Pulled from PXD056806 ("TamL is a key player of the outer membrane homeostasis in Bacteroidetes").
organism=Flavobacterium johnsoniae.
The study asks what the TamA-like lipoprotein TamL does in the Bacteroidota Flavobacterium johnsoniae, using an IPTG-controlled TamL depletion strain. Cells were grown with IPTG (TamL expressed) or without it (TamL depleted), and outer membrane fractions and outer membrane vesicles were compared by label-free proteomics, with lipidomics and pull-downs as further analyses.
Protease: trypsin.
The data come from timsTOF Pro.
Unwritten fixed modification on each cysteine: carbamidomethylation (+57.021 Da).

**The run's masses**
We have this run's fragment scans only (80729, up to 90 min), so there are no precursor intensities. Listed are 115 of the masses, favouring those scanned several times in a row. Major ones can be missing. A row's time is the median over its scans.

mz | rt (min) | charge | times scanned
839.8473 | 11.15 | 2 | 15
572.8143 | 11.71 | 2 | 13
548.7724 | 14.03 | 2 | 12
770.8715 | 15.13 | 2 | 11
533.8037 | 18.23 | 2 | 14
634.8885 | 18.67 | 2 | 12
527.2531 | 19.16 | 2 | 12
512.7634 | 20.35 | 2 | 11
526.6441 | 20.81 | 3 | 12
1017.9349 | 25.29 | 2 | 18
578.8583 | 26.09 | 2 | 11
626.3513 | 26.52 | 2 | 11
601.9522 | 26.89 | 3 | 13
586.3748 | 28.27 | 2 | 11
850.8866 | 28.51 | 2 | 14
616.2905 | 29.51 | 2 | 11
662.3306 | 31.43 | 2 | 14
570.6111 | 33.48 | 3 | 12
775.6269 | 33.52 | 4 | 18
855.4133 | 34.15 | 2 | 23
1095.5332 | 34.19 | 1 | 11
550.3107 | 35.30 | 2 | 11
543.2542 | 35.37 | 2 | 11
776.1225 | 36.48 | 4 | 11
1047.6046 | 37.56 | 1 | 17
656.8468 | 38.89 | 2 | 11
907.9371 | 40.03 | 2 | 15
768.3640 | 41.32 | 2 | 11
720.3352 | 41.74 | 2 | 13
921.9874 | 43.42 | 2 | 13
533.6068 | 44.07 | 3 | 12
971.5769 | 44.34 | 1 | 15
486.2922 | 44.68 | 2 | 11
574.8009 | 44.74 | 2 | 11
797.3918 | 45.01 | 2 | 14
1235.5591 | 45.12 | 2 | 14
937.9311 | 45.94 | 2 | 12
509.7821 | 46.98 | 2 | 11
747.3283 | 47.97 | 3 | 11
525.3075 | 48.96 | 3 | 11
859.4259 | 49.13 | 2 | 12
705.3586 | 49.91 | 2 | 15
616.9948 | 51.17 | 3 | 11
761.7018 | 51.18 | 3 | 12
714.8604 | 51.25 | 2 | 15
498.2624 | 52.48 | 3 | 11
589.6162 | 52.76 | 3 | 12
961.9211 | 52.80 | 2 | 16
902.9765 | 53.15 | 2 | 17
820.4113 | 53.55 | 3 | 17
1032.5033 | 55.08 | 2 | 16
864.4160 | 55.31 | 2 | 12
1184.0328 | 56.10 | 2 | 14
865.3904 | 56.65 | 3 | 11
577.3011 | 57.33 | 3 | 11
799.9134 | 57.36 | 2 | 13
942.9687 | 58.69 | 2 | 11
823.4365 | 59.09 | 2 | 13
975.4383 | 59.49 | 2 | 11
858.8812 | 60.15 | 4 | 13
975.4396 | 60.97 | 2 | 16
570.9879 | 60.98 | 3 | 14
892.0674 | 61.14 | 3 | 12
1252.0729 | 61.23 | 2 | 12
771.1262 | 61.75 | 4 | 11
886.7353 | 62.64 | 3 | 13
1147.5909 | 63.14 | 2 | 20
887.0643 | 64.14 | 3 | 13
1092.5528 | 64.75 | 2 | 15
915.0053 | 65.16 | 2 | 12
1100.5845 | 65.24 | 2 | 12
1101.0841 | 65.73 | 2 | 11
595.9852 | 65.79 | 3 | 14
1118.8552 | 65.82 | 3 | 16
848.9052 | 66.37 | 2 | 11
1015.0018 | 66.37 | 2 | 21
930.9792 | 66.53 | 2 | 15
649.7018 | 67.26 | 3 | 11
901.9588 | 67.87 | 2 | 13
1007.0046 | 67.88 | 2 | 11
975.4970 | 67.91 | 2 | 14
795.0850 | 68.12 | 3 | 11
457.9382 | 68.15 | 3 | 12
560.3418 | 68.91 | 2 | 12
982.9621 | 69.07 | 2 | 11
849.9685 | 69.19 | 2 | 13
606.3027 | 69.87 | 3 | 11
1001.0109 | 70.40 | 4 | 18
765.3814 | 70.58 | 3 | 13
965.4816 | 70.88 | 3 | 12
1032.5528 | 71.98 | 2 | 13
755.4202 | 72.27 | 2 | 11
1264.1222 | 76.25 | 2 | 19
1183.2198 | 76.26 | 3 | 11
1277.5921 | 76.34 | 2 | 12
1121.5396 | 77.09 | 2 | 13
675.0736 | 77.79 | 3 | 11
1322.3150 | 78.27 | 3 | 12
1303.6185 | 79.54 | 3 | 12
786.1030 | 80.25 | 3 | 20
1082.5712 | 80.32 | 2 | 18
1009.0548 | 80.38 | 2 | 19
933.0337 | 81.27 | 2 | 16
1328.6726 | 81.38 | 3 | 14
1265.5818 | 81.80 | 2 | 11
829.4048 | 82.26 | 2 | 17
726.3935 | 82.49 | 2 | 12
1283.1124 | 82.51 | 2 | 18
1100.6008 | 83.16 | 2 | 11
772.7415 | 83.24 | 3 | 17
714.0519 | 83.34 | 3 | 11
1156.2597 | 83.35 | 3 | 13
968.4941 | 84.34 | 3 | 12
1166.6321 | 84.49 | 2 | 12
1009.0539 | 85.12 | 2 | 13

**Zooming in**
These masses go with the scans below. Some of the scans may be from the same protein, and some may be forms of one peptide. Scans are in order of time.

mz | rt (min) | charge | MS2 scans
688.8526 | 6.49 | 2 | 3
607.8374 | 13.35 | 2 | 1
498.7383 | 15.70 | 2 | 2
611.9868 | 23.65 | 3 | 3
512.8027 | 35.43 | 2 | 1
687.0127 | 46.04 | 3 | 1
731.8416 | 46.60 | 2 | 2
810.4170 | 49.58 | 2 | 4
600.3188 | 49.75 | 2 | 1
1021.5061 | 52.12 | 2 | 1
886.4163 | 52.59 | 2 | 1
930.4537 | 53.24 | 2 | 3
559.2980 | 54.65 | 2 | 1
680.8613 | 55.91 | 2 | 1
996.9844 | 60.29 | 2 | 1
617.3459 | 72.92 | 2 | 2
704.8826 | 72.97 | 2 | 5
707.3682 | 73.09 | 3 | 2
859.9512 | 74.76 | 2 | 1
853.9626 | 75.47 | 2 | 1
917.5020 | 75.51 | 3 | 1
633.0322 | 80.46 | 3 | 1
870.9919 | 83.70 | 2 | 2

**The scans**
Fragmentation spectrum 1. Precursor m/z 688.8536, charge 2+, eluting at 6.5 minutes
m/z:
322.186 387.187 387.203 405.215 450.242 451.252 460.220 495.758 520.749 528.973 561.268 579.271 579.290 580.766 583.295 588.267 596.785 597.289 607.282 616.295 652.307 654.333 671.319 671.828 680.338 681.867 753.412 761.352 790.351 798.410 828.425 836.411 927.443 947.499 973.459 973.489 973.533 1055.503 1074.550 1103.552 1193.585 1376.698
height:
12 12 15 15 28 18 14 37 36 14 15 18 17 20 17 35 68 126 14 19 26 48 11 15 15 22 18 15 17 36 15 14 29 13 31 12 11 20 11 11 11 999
First choice: AIHQESIGHQEK (0.99)
From: chorismate mutase (Fjoh_0514, A5FML3)
Interpreted peaks:
b3	322.186
y3-NH3	387.187
b4	450.242
b5-H2O	561.268
b5	579.290
y10-NH3++	588.267
y10++	596.785
b11-NH3++	607.282
parent-NH3++	680.338
y7	798.410
b8	836.411
y8	927.443
b9	973.489
y9	1055.503

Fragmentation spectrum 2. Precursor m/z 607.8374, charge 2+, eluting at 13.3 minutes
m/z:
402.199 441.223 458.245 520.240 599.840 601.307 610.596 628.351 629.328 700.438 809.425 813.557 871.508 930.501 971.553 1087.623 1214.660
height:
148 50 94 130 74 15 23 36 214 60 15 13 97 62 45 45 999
First choice: TGKDNIKPWR (0.90)
From: SusC-like TonB-dependent receptor (Fjoh_4095, A5FCH0)
Interpreted peaks:
b4	402.199
y3-NH3	441.223
y3	458.245
b6	629.328
parent	1214.660

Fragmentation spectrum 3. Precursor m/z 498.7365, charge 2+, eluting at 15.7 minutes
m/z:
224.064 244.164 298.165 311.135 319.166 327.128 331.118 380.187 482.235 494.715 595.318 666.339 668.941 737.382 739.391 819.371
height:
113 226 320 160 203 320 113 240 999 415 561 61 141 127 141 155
First choice: DGSAAIYGSR (0.90)
From: SusC-like TonB-dependent receptor (Fjoh_4095, A5FCH0)
Interpreted peaks:
y5++	298.165
y3	319.166
b4	331.118
y4	482.235
y5	595.318
y6	666.339
y7	737.382

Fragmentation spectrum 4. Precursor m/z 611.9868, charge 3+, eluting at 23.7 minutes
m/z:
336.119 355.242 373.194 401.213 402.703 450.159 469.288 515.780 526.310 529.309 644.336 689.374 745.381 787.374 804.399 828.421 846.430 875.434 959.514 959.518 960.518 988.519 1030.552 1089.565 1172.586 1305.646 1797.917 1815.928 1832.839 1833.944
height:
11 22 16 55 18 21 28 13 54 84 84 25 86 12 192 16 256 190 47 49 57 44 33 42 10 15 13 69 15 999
First choice: RFASINDLQIKEEDR (0.60)
From: Nuclear transport factor 2 family protein (Fjoh_2964, A5FFN8), if the peptide is right
Interpreted peaks:
b7++	402.703
y8++	515.780
b6	689.374
b7-NH3	787.374
b7	804.399
y8	1030.552
parent	1833.944

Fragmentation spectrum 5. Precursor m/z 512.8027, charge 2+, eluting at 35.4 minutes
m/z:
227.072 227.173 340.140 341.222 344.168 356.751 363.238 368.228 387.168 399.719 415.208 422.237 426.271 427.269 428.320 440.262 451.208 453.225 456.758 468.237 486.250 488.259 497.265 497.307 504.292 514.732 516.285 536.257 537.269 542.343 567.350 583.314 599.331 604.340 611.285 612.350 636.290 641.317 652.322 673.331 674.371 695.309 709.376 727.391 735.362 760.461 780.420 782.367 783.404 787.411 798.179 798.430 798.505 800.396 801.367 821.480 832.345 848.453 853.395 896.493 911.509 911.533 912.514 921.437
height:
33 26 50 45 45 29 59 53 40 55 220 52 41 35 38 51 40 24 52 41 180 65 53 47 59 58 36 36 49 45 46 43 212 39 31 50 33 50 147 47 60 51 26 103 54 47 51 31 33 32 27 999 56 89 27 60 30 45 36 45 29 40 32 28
First choice: LIAQLAMHK (0.99)
From: site-specific DNA-methyltransferase (adenine-specific) (Fjoh_4393, A5FBM8)
Interpreted peaks:
b2	227.173
y7++	399.719
y3	415.208
b4	426.271
internal-LAMH	453.225
y4-H2O	468.237
y4	486.250
parent-NH3++	504.292
y5	599.331
y6	727.391
y7	798.430
y8	911.509
y8 iso1	912.514

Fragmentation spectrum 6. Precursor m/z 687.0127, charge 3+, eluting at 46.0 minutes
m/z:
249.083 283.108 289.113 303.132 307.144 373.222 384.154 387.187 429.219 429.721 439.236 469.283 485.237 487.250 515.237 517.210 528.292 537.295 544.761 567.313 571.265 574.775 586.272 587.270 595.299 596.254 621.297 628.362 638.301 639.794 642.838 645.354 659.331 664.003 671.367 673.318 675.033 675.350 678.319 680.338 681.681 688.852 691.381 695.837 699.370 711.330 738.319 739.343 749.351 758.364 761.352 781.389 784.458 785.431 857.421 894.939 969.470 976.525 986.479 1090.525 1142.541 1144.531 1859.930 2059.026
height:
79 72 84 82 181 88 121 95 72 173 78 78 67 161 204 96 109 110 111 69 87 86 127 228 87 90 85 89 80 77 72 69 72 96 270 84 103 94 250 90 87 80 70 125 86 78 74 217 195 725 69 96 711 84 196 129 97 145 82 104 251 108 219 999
First choice: AKAETGLLMGTEVATAAHCK (0.99)
From: chorismate mutase (Fjoh_0514, A5FML3)
Interpreted peaks:
y2	307.144
internal-GTEV	387.187
y8++	429.219
y4	515.237
b11-H2O++	528.292
b11++	537.295
y5	586.272
y12++	638.301
b13-NH3++	642.838
b7	671.367
y7	758.364
b8	784.458
y8	857.421
y17++	894.939
y9	986.479
y11	1144.531
y18	1859.930
parent	2059.026

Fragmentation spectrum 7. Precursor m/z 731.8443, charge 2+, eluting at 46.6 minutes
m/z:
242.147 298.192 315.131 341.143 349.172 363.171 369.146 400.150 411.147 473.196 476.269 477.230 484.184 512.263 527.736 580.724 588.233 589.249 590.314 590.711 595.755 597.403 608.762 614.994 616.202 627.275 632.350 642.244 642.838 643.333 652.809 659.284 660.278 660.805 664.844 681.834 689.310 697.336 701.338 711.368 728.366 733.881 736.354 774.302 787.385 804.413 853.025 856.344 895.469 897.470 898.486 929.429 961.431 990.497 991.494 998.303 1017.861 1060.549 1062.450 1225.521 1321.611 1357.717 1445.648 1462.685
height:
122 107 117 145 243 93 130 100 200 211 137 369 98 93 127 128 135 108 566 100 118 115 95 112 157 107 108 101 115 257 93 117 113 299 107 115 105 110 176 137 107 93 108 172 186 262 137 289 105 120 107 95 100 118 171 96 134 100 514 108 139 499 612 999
First choice: AASENWDVIQDSK (0.99)
From: Y_Y_Y domain-containing protein (SAMN05444388_11254, A0A1M5TVG3)
Interpreted peaks:
b4-H2O	341.143
y3	349.172
b5	473.196
y4	477.230
y5	590.314
b6-NH3	642.244
b6	659.284
y11++	660.805
b7	774.302
y7-NH3	787.385
y7	804.413
b8-NH3	856.344
y8	990.497
parent	1462.685

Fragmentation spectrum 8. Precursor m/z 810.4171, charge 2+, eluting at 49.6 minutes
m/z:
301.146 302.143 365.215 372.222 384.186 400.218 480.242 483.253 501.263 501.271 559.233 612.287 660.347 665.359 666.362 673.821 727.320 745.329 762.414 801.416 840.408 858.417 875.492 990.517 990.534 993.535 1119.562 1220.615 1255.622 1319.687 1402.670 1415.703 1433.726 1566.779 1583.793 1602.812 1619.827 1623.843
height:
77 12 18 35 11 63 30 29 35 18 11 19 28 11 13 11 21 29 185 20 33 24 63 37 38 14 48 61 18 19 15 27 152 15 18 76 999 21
First choice: SVNVTEDLPGKDFAK (0.99)
From: Chromosome partitioning protein ParA (SAMN05444388_10241, A0A1M6XSP6)
Interpreted peaks:
b3	301.146
y3	365.215
a4	372.222
b4	400.218
y4	480.242
b5-H2O	483.253
b5	501.271
b6-H2O	612.287
y12++	660.347
y6	665.359
b7-H2O	727.320
b7	745.329
y7	762.414
parent-H2O++	801.416
b8-H2O	840.408
b8	858.417
y8	875.492
y9	990.534
y10	1119.562
y11	1220.615
b12	1255.622
y12	1319.687
b13	1402.670
y13-H2O	1415.703
y13	1433.726
parent	1619.827

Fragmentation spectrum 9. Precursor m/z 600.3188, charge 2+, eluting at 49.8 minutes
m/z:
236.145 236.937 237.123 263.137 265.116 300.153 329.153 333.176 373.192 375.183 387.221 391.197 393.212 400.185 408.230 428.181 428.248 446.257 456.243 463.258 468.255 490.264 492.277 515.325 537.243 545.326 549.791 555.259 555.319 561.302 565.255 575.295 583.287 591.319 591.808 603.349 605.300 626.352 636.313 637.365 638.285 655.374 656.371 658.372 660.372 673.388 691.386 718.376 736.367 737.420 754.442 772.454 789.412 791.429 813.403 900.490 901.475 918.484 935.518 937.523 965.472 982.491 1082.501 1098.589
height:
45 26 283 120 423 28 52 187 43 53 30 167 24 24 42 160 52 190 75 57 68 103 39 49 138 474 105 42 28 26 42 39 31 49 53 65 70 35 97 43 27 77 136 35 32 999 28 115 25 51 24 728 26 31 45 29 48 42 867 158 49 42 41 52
First choice: TYYVQVIDAK (0.99)
From: Chromosome partitioning protein ParA (SAMN05444388_10241, A0A1M6XSP6)
Interpreted peaks:
a2	237.123
internal-YV	263.137
b2	265.116
internal-IDA	300.153
y3	333.176
internal-YVQ	391.197
a3	400.185
b3	428.181
y4-H2O	428.248
y4	446.257
internal-QVID	456.243
y8++	468.255
internal-YVQV	490.264
y5	545.326
y9++	549.791
parent-H2O++	591.319
parent-NH3++	591.808
b5-NH3	638.285
y6-H2O	655.374
y6-NH3	656.371
y6	673.388
b6-H2O	736.367
y7-H2O	754.442
y7	772.454
y8-NH3	918.484
y8	935.518
b8-NH3	965.472
b8	982.491
y9	1098.589

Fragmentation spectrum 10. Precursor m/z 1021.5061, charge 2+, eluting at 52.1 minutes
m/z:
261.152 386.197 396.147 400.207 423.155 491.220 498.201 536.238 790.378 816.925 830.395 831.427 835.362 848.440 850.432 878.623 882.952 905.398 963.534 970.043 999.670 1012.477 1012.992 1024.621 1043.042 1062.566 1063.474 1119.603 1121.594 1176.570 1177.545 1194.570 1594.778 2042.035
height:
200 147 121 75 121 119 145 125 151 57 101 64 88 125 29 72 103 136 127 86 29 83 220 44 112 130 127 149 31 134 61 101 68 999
First choice: DYLGSNTTAGTITTNSIANK (0.65); DYLGSNTTAGTITTNSLANK (0.25)
From: SusC-like TonB-dependent receptor (Fjoh_4095, A5FCH0)
Interpreted peaks (top candidate):
y2	261.152
b5	536.238
y17-H2O++	816.925
y8-NH3	831.427
b8-NH3	835.362
y8	848.440
b9-H2O	905.398
parent-NH3++	1012.992
y10	1062.566
b11-H2O	1063.474
y11	1119.603
b12-H2O	1176.570
b12-NH3	1177.545
b12	1194.570

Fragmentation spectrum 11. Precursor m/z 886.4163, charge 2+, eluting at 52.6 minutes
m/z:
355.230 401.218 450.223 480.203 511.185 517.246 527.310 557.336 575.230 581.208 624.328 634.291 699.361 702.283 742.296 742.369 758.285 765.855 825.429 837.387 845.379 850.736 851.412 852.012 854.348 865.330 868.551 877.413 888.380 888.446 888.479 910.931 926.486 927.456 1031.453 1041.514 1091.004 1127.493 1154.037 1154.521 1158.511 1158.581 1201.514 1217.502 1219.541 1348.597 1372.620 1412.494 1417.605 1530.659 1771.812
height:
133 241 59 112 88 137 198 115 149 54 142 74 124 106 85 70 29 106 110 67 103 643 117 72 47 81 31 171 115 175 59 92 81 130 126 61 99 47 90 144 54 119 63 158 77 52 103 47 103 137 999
First choice: IQLAEDAWNSQDPER (0.99)
From: Nuclear transport factor 2 family protein (Fjoh_2964, A5FFN8)
Interpreted peaks:
b3	355.230
y3	401.218
y13++	765.855
y7	845.379
parent-H2O++	877.413
b8	927.456
y8	1031.453
b9	1041.514
y10	1217.502
y12	1417.605
y13	1530.659

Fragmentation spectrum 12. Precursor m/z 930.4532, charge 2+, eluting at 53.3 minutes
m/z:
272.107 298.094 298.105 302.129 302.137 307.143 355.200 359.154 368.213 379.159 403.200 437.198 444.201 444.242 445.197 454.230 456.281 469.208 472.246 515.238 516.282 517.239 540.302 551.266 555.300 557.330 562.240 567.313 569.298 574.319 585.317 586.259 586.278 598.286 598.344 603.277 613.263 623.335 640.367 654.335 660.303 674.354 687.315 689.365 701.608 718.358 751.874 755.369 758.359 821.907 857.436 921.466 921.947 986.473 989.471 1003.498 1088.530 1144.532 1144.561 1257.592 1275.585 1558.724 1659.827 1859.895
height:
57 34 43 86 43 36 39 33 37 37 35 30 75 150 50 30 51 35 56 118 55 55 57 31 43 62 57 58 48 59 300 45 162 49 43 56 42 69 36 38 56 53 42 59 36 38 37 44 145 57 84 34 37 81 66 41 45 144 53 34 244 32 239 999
Relative to scan 6, the neutral mass is about 199.12 Da lighter. The peaks in common include that scan's y2, y4, y5, y7, y8, y9 and y11. Shifted by that mass: scan 6's b7 to 472.246 (b5 here).
First choice: AETGLLMGTEVATAAHCK (0.99)
From: chorismate mutase (Fjoh_0514, A5FML3)
Interpreted peaks:
internal-HC	298.094
b3	302.137
y2	307.143
b4	359.154
internal-LMGT	403.200
y3	444.201
a5	444.242
b5-H2O	454.230
b5	472.246
y4	515.238
a6	557.330
b6-H2O	567.313
b6	585.317
y5	586.278
y6	687.315
b8-H2O	755.369
y7	758.359
y16-NH3++	821.907
y8	857.436
parent-H2O++	921.466
parent-NH3++	921.947
y9	986.473
y11	1144.532
y12-H2O	1257.592
y12	1275.585
y16	1659.827
parent	1859.895

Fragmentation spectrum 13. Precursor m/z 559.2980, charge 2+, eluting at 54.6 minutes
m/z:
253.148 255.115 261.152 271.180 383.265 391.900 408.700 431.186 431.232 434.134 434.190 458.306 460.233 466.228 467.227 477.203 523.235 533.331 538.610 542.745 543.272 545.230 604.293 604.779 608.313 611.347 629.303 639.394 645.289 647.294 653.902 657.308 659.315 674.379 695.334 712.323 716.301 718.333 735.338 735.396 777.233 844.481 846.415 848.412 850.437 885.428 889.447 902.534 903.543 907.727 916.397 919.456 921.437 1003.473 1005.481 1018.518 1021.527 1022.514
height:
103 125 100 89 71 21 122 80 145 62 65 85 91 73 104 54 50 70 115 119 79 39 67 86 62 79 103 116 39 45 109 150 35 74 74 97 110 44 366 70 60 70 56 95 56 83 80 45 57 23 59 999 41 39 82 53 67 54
First choice: VVALMDDLNK (0.99)
From: Chromosome partitioning protein ParA (SAMN05444388_10241, A0A1M6XSP6)
Interpreted peaks:
y2	261.152
b4	383.265
y8++	460.233
y5	604.293
y6	735.338
y7	848.412
y8	919.456
y9	1018.518

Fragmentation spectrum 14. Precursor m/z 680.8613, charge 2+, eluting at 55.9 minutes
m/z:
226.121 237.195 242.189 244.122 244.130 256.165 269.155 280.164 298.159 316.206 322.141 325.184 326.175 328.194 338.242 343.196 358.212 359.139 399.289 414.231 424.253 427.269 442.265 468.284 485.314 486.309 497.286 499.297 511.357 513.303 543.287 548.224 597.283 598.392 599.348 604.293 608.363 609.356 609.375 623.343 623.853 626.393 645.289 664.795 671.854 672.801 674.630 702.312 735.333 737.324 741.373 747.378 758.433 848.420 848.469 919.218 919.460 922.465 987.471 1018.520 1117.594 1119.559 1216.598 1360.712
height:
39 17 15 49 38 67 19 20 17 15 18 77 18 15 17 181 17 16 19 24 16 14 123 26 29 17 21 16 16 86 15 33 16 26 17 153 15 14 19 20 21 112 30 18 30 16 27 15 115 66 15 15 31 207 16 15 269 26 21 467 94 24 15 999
Relative to scan 13, the neutral mass is about 243.13 Da heavier. Recurring here: scan 13's y5, y6, y7, y8 and y9. Shifted by that mass: that scan's b4 to 626.393 (b6 here).
First choice: DKVVALMDDLNK (0.99)
From: Chromosome partitioning protein ParA (SAMN05444388_10241, A0A1M6XSP6)
Interpreted peaks:
b2-H2O	226.121
b2	244.130
b3-H2O	325.184
b3-NH3	326.175
b3	343.196
b4-H2O	424.253
b4	442.265
b5	513.303
a6	598.392
y5	604.293
b6-NH3	609.356
y11++	623.343
b6	626.393
parent-H2O++	671.854
y6	735.333
y7	848.420
y8	919.460
b9	987.471
y9	1018.520
y10	1117.594
parent	1360.712

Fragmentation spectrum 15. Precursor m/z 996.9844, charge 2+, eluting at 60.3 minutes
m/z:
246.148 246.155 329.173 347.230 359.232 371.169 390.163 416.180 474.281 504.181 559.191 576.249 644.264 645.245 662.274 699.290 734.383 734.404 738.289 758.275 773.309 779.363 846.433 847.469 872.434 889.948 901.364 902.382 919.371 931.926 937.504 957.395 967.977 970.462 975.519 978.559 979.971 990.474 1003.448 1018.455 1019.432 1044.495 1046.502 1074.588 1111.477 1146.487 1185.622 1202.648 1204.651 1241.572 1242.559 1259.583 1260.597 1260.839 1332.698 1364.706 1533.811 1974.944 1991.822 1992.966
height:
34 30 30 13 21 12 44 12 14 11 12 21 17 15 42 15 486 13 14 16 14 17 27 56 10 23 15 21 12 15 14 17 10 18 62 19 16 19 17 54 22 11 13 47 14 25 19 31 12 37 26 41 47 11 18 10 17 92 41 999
First choice: SQSSANSEQVQLPYDLAR (0.90)
From: SusC-like TonB-dependent receptor (Fjoh_4095, A5FCH0)
Interpreted peaks:
y2	246.155
b4	390.163
b7-H2O	644.264
b7-NH3	645.245
b7	662.274
y6	734.383
b8-H2O	773.309
y7	847.469
b9-H2O	901.364
b9	919.371
y8	975.519
b10	1018.455
y9	1074.588
b11	1146.487
y10-NH3	1185.622
y10	1202.648
b12-H2O	1241.572
b12-NH3	1242.559
b12	1259.583
b12 iso1	1260.597
parent	1992.966

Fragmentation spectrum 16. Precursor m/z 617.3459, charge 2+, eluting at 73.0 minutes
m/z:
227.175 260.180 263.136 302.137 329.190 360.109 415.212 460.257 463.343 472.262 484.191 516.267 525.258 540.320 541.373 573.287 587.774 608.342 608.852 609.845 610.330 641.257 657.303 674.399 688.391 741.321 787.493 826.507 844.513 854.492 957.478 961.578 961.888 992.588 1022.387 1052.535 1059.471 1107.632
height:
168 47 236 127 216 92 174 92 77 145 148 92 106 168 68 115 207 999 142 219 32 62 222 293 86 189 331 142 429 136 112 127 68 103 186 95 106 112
First choice: QNFGIDVSLLK (0.90)
From: SusC-like TonB-dependent receptor (Fjoh_4095, A5FCH0)
Interpreted peaks:
internal-LL	227.175
internal-DVS	302.137
y6-NH3++	329.190
y5-H2O	541.373
parent-H2O++	608.342
b6-H2O	657.303
y6	674.399
y7	787.493
y8-H2O	826.507
y8	844.513
b9-NH3	957.478

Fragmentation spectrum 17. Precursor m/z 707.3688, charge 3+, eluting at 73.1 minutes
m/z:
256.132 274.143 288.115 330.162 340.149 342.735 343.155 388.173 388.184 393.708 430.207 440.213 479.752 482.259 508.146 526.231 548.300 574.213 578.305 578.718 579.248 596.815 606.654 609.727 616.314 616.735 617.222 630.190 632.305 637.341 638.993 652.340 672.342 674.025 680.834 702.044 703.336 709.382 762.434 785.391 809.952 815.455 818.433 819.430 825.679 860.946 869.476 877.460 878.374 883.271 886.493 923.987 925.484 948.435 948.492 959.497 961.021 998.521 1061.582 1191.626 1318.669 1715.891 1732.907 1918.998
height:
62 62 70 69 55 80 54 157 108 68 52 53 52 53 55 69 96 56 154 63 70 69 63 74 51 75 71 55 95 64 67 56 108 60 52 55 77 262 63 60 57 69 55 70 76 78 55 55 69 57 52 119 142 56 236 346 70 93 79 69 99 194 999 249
First choice: TTANPFAVQEIADTLKGTDK (0.99)
From: chorismate mutase (Fjoh_0514, A5FML3)
Interpreted peaks:
b3-H2O	256.132
b3	274.143
b4	388.184
internal-ANPF	430.207
y5	548.300
b6	632.305
b7	703.336
y13++	709.382
y7	762.434
b8-NH3	785.391
y15++	818.433
y8	877.460
y17++	923.987
y9	948.492
y18++	959.497
y10	1061.582
y12	1318.669
y16-NH3	1715.891
y16	1732.907

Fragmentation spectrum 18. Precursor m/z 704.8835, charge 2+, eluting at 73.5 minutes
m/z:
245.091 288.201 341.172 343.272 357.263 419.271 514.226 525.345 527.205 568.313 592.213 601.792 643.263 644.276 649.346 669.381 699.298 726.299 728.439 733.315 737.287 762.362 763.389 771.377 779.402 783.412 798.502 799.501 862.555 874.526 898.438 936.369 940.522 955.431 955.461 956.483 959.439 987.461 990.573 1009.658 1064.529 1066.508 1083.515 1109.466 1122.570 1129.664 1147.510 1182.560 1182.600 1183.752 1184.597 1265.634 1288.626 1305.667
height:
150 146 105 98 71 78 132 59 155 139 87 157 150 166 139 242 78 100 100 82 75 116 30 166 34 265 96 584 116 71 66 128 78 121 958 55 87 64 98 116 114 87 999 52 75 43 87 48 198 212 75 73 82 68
First choice: LIVQGDNFSFLR (0.99)
From: DNA 3'-5' helicase (SAMN05444388_11650, A0A1M5V8W7)
Interpreted peaks:
y2	288.201
y5	669.381
y6	783.412
y7	898.438
y8	955.461
b9-H2O	956.483
y9-NH3	1066.508
y9	1083.515
y10	1182.600

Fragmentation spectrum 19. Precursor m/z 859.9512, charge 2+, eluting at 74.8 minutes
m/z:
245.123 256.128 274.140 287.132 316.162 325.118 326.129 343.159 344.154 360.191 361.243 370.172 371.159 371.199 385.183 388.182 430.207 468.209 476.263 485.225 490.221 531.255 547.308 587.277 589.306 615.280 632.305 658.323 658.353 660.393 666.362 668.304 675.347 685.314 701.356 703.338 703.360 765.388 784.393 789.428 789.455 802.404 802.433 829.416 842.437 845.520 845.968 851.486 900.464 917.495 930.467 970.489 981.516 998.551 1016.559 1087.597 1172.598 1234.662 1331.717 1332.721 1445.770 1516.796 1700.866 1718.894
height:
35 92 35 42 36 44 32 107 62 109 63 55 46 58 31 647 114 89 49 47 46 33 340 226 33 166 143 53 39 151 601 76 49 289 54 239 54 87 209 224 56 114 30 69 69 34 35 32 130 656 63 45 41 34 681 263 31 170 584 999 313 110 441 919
Against scan 17, this peptide measures about 401.20 Da lighter. The peaks in common include that scan's b3, b4, b6 and b7. Moved by the same mass: scan 17's y7 to 361.243 (y3 here), y8 to 476.263 (y4 here), y9 to 547.308 (y5 here), y10 to 660.393 (y6 here), y16 to 1331.717 (y12 here).
First choice: TTANPFAVQEIADTLK (0.99)
From: chorismate mutase (Fjoh_0514, A5FML3)
Interpreted peaks:
b3-H2O	256.128
b3	274.140
internal-TAN	287.132
y3	361.243
b4-H2O	370.172
b4-NH3	371.159
b4	388.182
internal-ANPF	430.207
b5-NH3	468.209
y4	476.263
y5	547.308
b6-NH3	615.280
b6	632.305
y6	660.393
y12++	666.362
a7	675.347
b7	703.338
b8-H2O	784.393
y7	789.428
b8	802.404
y8-NH3	900.464
y8	917.495
b9	930.467
y9-H2O	998.551
y9	1016.559
y10	1087.597
b11	1172.598
y11	1234.662
y12	1331.717
y13	1445.770
y14	1516.796
parent	1718.894

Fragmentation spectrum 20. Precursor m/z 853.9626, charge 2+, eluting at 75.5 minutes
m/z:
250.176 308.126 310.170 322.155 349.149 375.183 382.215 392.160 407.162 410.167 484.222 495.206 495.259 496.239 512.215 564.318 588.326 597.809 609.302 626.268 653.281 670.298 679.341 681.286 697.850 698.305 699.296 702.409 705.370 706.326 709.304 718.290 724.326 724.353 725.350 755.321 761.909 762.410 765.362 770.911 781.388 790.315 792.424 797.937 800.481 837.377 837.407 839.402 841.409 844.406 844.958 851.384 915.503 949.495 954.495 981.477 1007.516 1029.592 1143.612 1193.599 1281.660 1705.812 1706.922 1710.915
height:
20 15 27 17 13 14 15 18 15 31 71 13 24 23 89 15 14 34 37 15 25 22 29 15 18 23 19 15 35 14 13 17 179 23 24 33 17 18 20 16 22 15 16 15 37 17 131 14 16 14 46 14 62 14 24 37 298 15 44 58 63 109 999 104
First choice: LALEHDIDVLWVGAR (0.90)
From: chorismate mutase (Fjoh_0514, A5FML3)
Interpreted peaks:
b5	564.318
y5	588.326
b6	679.341
y12++	705.370
y13++	761.909
y13++ iso1	762.410
b7	792.424
y7	800.481
parent-H2O++	844.958
y8	915.503
y10	1143.612
parent	1706.922
Another precursor seems to contribute: SGFGYWGILNNNAYK (2+, m/z 852.41): b4 349.149, y4 495.259, b5 512.215, y5 609.302, b7 755.321, b9 981.477

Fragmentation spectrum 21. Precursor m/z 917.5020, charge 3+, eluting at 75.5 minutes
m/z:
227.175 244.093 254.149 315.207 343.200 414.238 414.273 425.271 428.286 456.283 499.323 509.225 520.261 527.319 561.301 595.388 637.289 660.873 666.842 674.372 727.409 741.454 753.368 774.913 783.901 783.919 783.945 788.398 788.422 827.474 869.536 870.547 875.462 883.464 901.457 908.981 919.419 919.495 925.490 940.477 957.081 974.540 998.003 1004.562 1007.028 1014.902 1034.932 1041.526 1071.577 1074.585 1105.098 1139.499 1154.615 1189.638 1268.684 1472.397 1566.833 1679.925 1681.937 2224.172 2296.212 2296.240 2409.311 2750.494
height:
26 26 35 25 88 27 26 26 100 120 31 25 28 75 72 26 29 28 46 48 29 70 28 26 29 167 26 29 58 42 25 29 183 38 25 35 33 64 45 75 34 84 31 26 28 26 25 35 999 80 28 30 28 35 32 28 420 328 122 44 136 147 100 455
First choice: LTGAIATIKPDEIQDLPVSNLGESLR (0.70); ITGAIATIKPDEIQDLPVSNLGESLR (0.25)
From: SusC-like TonB-dependent receptor (Fjoh_4095, A5FCH0)
Interpreted peaks (top candidate):
internal-QD	244.093
b3-H2O	254.149
b4	343.200
internal-VSNL	414.238
internal-ATIK	414.273
a5	428.286
b5	456.283
a6	499.323
b6	527.319
y5	561.301
y6	674.372
b8	741.454
b15-H2O++	774.913
b15++	783.919
y7	788.422
b9	869.536
y8	875.462
y9	974.540
y10	1071.577
y24++	1268.684
b15	1566.833
b16	1679.925
y20	2224.172
parent	2750.494

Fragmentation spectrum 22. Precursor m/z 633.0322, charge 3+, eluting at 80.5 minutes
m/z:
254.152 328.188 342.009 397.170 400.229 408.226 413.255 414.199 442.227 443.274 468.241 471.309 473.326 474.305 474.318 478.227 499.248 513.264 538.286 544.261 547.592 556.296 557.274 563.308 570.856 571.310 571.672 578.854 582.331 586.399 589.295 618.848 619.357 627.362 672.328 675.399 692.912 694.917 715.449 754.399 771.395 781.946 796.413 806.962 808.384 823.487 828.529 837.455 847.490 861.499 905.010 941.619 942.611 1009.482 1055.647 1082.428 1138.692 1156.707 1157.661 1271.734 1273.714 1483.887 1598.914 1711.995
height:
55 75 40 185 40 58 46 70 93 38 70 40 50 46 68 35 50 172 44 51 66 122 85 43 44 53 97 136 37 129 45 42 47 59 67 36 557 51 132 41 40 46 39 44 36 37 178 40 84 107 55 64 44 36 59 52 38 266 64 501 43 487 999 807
First choice: ANIDVLDTNLLELLGKR (0.99)
From: chorismate mutase (Fjoh_0514, A5FML3)
Interpreted peaks:
internal-IDV	328.188
b4-NH3	397.170
b4	414.199
internal-NIDV	442.227
y8++	471.309
y4	473.326
b5	513.264
y10++	578.854
y5	586.399
parent-NH3+++	627.362
y12++	692.912
y6	715.449
y7	828.529
y15-H2O++	847.490
y16-NH3++	905.010
y8	941.619
y9	1055.647
y10-H2O	1138.692
y10	1156.707
y11	1271.734
y13	1483.887
y14	1598.914
y15	1711.995

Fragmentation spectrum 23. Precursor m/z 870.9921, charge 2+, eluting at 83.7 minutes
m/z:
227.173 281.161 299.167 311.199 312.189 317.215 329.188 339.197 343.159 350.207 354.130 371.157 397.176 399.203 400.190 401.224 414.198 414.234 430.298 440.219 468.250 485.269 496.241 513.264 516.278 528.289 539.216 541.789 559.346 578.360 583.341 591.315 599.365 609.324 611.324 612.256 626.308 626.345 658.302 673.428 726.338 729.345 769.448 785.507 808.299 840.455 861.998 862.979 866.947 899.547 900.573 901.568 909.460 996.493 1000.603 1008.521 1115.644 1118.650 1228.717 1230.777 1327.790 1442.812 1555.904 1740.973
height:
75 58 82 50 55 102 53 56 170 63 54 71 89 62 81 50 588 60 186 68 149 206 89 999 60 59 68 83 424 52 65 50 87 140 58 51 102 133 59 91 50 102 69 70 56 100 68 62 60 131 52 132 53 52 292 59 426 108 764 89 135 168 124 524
Compared with scan 22, this peptide measures about 156.11 Da lighter. Recurring here: that scan's b4 and b5. Moved by the same mass: that scan's y4 to 317.215 (y3 here), y5 to 430.298 (y4 here), y6 to 559.346 (y5 here), y8 to 785.507 (y7 here), y9 to 899.547 (y8 here).
First choice: ANIDVLDTNLLELLGK (0.98)
From: chorismate mutase (Fjoh_0514, A5FML3)
Interpreted peaks:
b3-H2O	281.161
b3	299.167
y3	317.215
internal-NID	343.159
b4-NH3	397.176
b4	414.198
y4	430.298
a5	485.269
b5-NH3	496.241
b5	513.264
y5	559.346
b6-NH3	609.324
b6	626.345
y14-H2O++	769.448
y7	785.507
parent-H2O++	861.998
y8	899.547
y9	1000.603
y10	1115.644
y11	1228.717
y12	1327.790
y13	1442.812
y14	1555.904
parent	1740.973

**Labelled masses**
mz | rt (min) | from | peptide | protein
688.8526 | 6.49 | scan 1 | AIHQESIGHQEK | chorismate mutase (A5FML3)
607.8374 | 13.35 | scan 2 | TGKDNIKPWR | SusC-like TonB-dependent receptor (A5FCH0)
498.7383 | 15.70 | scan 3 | DGSAAIYGSR | SusC-like TonB-dependent receptor (A5FCH0)
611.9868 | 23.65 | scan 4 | RFASINDLQIKEEDR (uncertain) | Nuclear transport factor 2 family protein (A5FFN8), if the peptide is right
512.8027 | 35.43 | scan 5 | LIAQLAMHK | site-specific DNA-methyltransferase (adenine-specific) (A5FBM8)
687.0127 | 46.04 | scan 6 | AKAETGLLMGTEVATAAHCK | chorismate mutase (A5FML3)
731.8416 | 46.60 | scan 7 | AASENWDVIQDSK | Y_Y_Y domain-containing protein (A0A1M5TVG3)
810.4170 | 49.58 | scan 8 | SVNVTEDLPGKDFAK | Chromosome partitioning protein ParA (A0A1M6XSP6)
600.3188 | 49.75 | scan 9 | TYYVQVIDAK | Chromosome partitioning protein ParA (A0A1M6XSP6)
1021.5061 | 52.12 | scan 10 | DYLGSNTTAGTITTNSIANK (I or L uncertain) | SusC-like TonB-dependent receptor (A5FCH0)
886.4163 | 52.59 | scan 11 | IQLAEDAWNSQDPER | Nuclear transport factor 2 family protein (A5FFN8)
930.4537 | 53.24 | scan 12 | AETGLLMGTEVATAAHCK | chorismate mutase (A5FML3)
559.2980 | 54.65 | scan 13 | VVALMDDLNK | Chromosome partitioning protein ParA (A0A1M6XSP6)
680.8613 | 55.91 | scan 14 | DKVVALMDDLNK | Chromosome partitioning protein ParA (A0A1M6XSP6)
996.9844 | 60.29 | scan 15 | SQSSANSEQVQLPYDLAR | SusC-like TonB-dependent receptor (A5FCH0)
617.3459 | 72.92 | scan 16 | QNFGIDVSLLK | SusC-like TonB-dependent receptor (A5FCH0)
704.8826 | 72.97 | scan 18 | LIVQGDNFSFLR | DNA 3'-5' helicase (A0A1M5V8W7)
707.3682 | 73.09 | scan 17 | TTANPFAVQEIADTLKGTDK | chorismate mutase (A5FML3)
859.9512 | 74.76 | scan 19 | TTANPFAVQEIADTLK | chorismate mutase (A5FML3)
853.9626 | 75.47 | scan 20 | LALEHDIDVLWVGAR | chorismate mutase (A5FML3)
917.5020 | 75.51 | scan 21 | LTGAIATIKPDEIQDLPVSNLGESLR (I or L uncertain) | SusC-like TonB-dependent receptor (A5FCH0)
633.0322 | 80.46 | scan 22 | ANIDVLDTNLLELLGKR | chorismate mutase (A5FML3)
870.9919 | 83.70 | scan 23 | ANIDVLDTNLLELLGK | chorismate mutase (A5FML3)

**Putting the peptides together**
- Scans 1, 6, 12, 17, 19, 20, 22 and 23: 8 peptides of chorismate mutase (Fjoh_0514, A5FML3). These scans cover residues 77-131, 278-294 and 345-356 of its 360 residues.
- Scans 2, 3, 10, 15, 16 and 21: 6 peptides of SusC-like TonB-dependent receptor (Fjoh_4095, A5FCH0). These scans cover residues 123-148, 224-233, 500-517, 611-630, 707-716 and 760-770 of its 1123 residues.
- Scans 8, 9, 13 and 14: 4 peptides of Chromosome partitioning protein ParA (SAMN05444388_10241, A0A1M6XSP6). These scans cover residues 84-95, 217-226 and 257-271 of its 293 residues.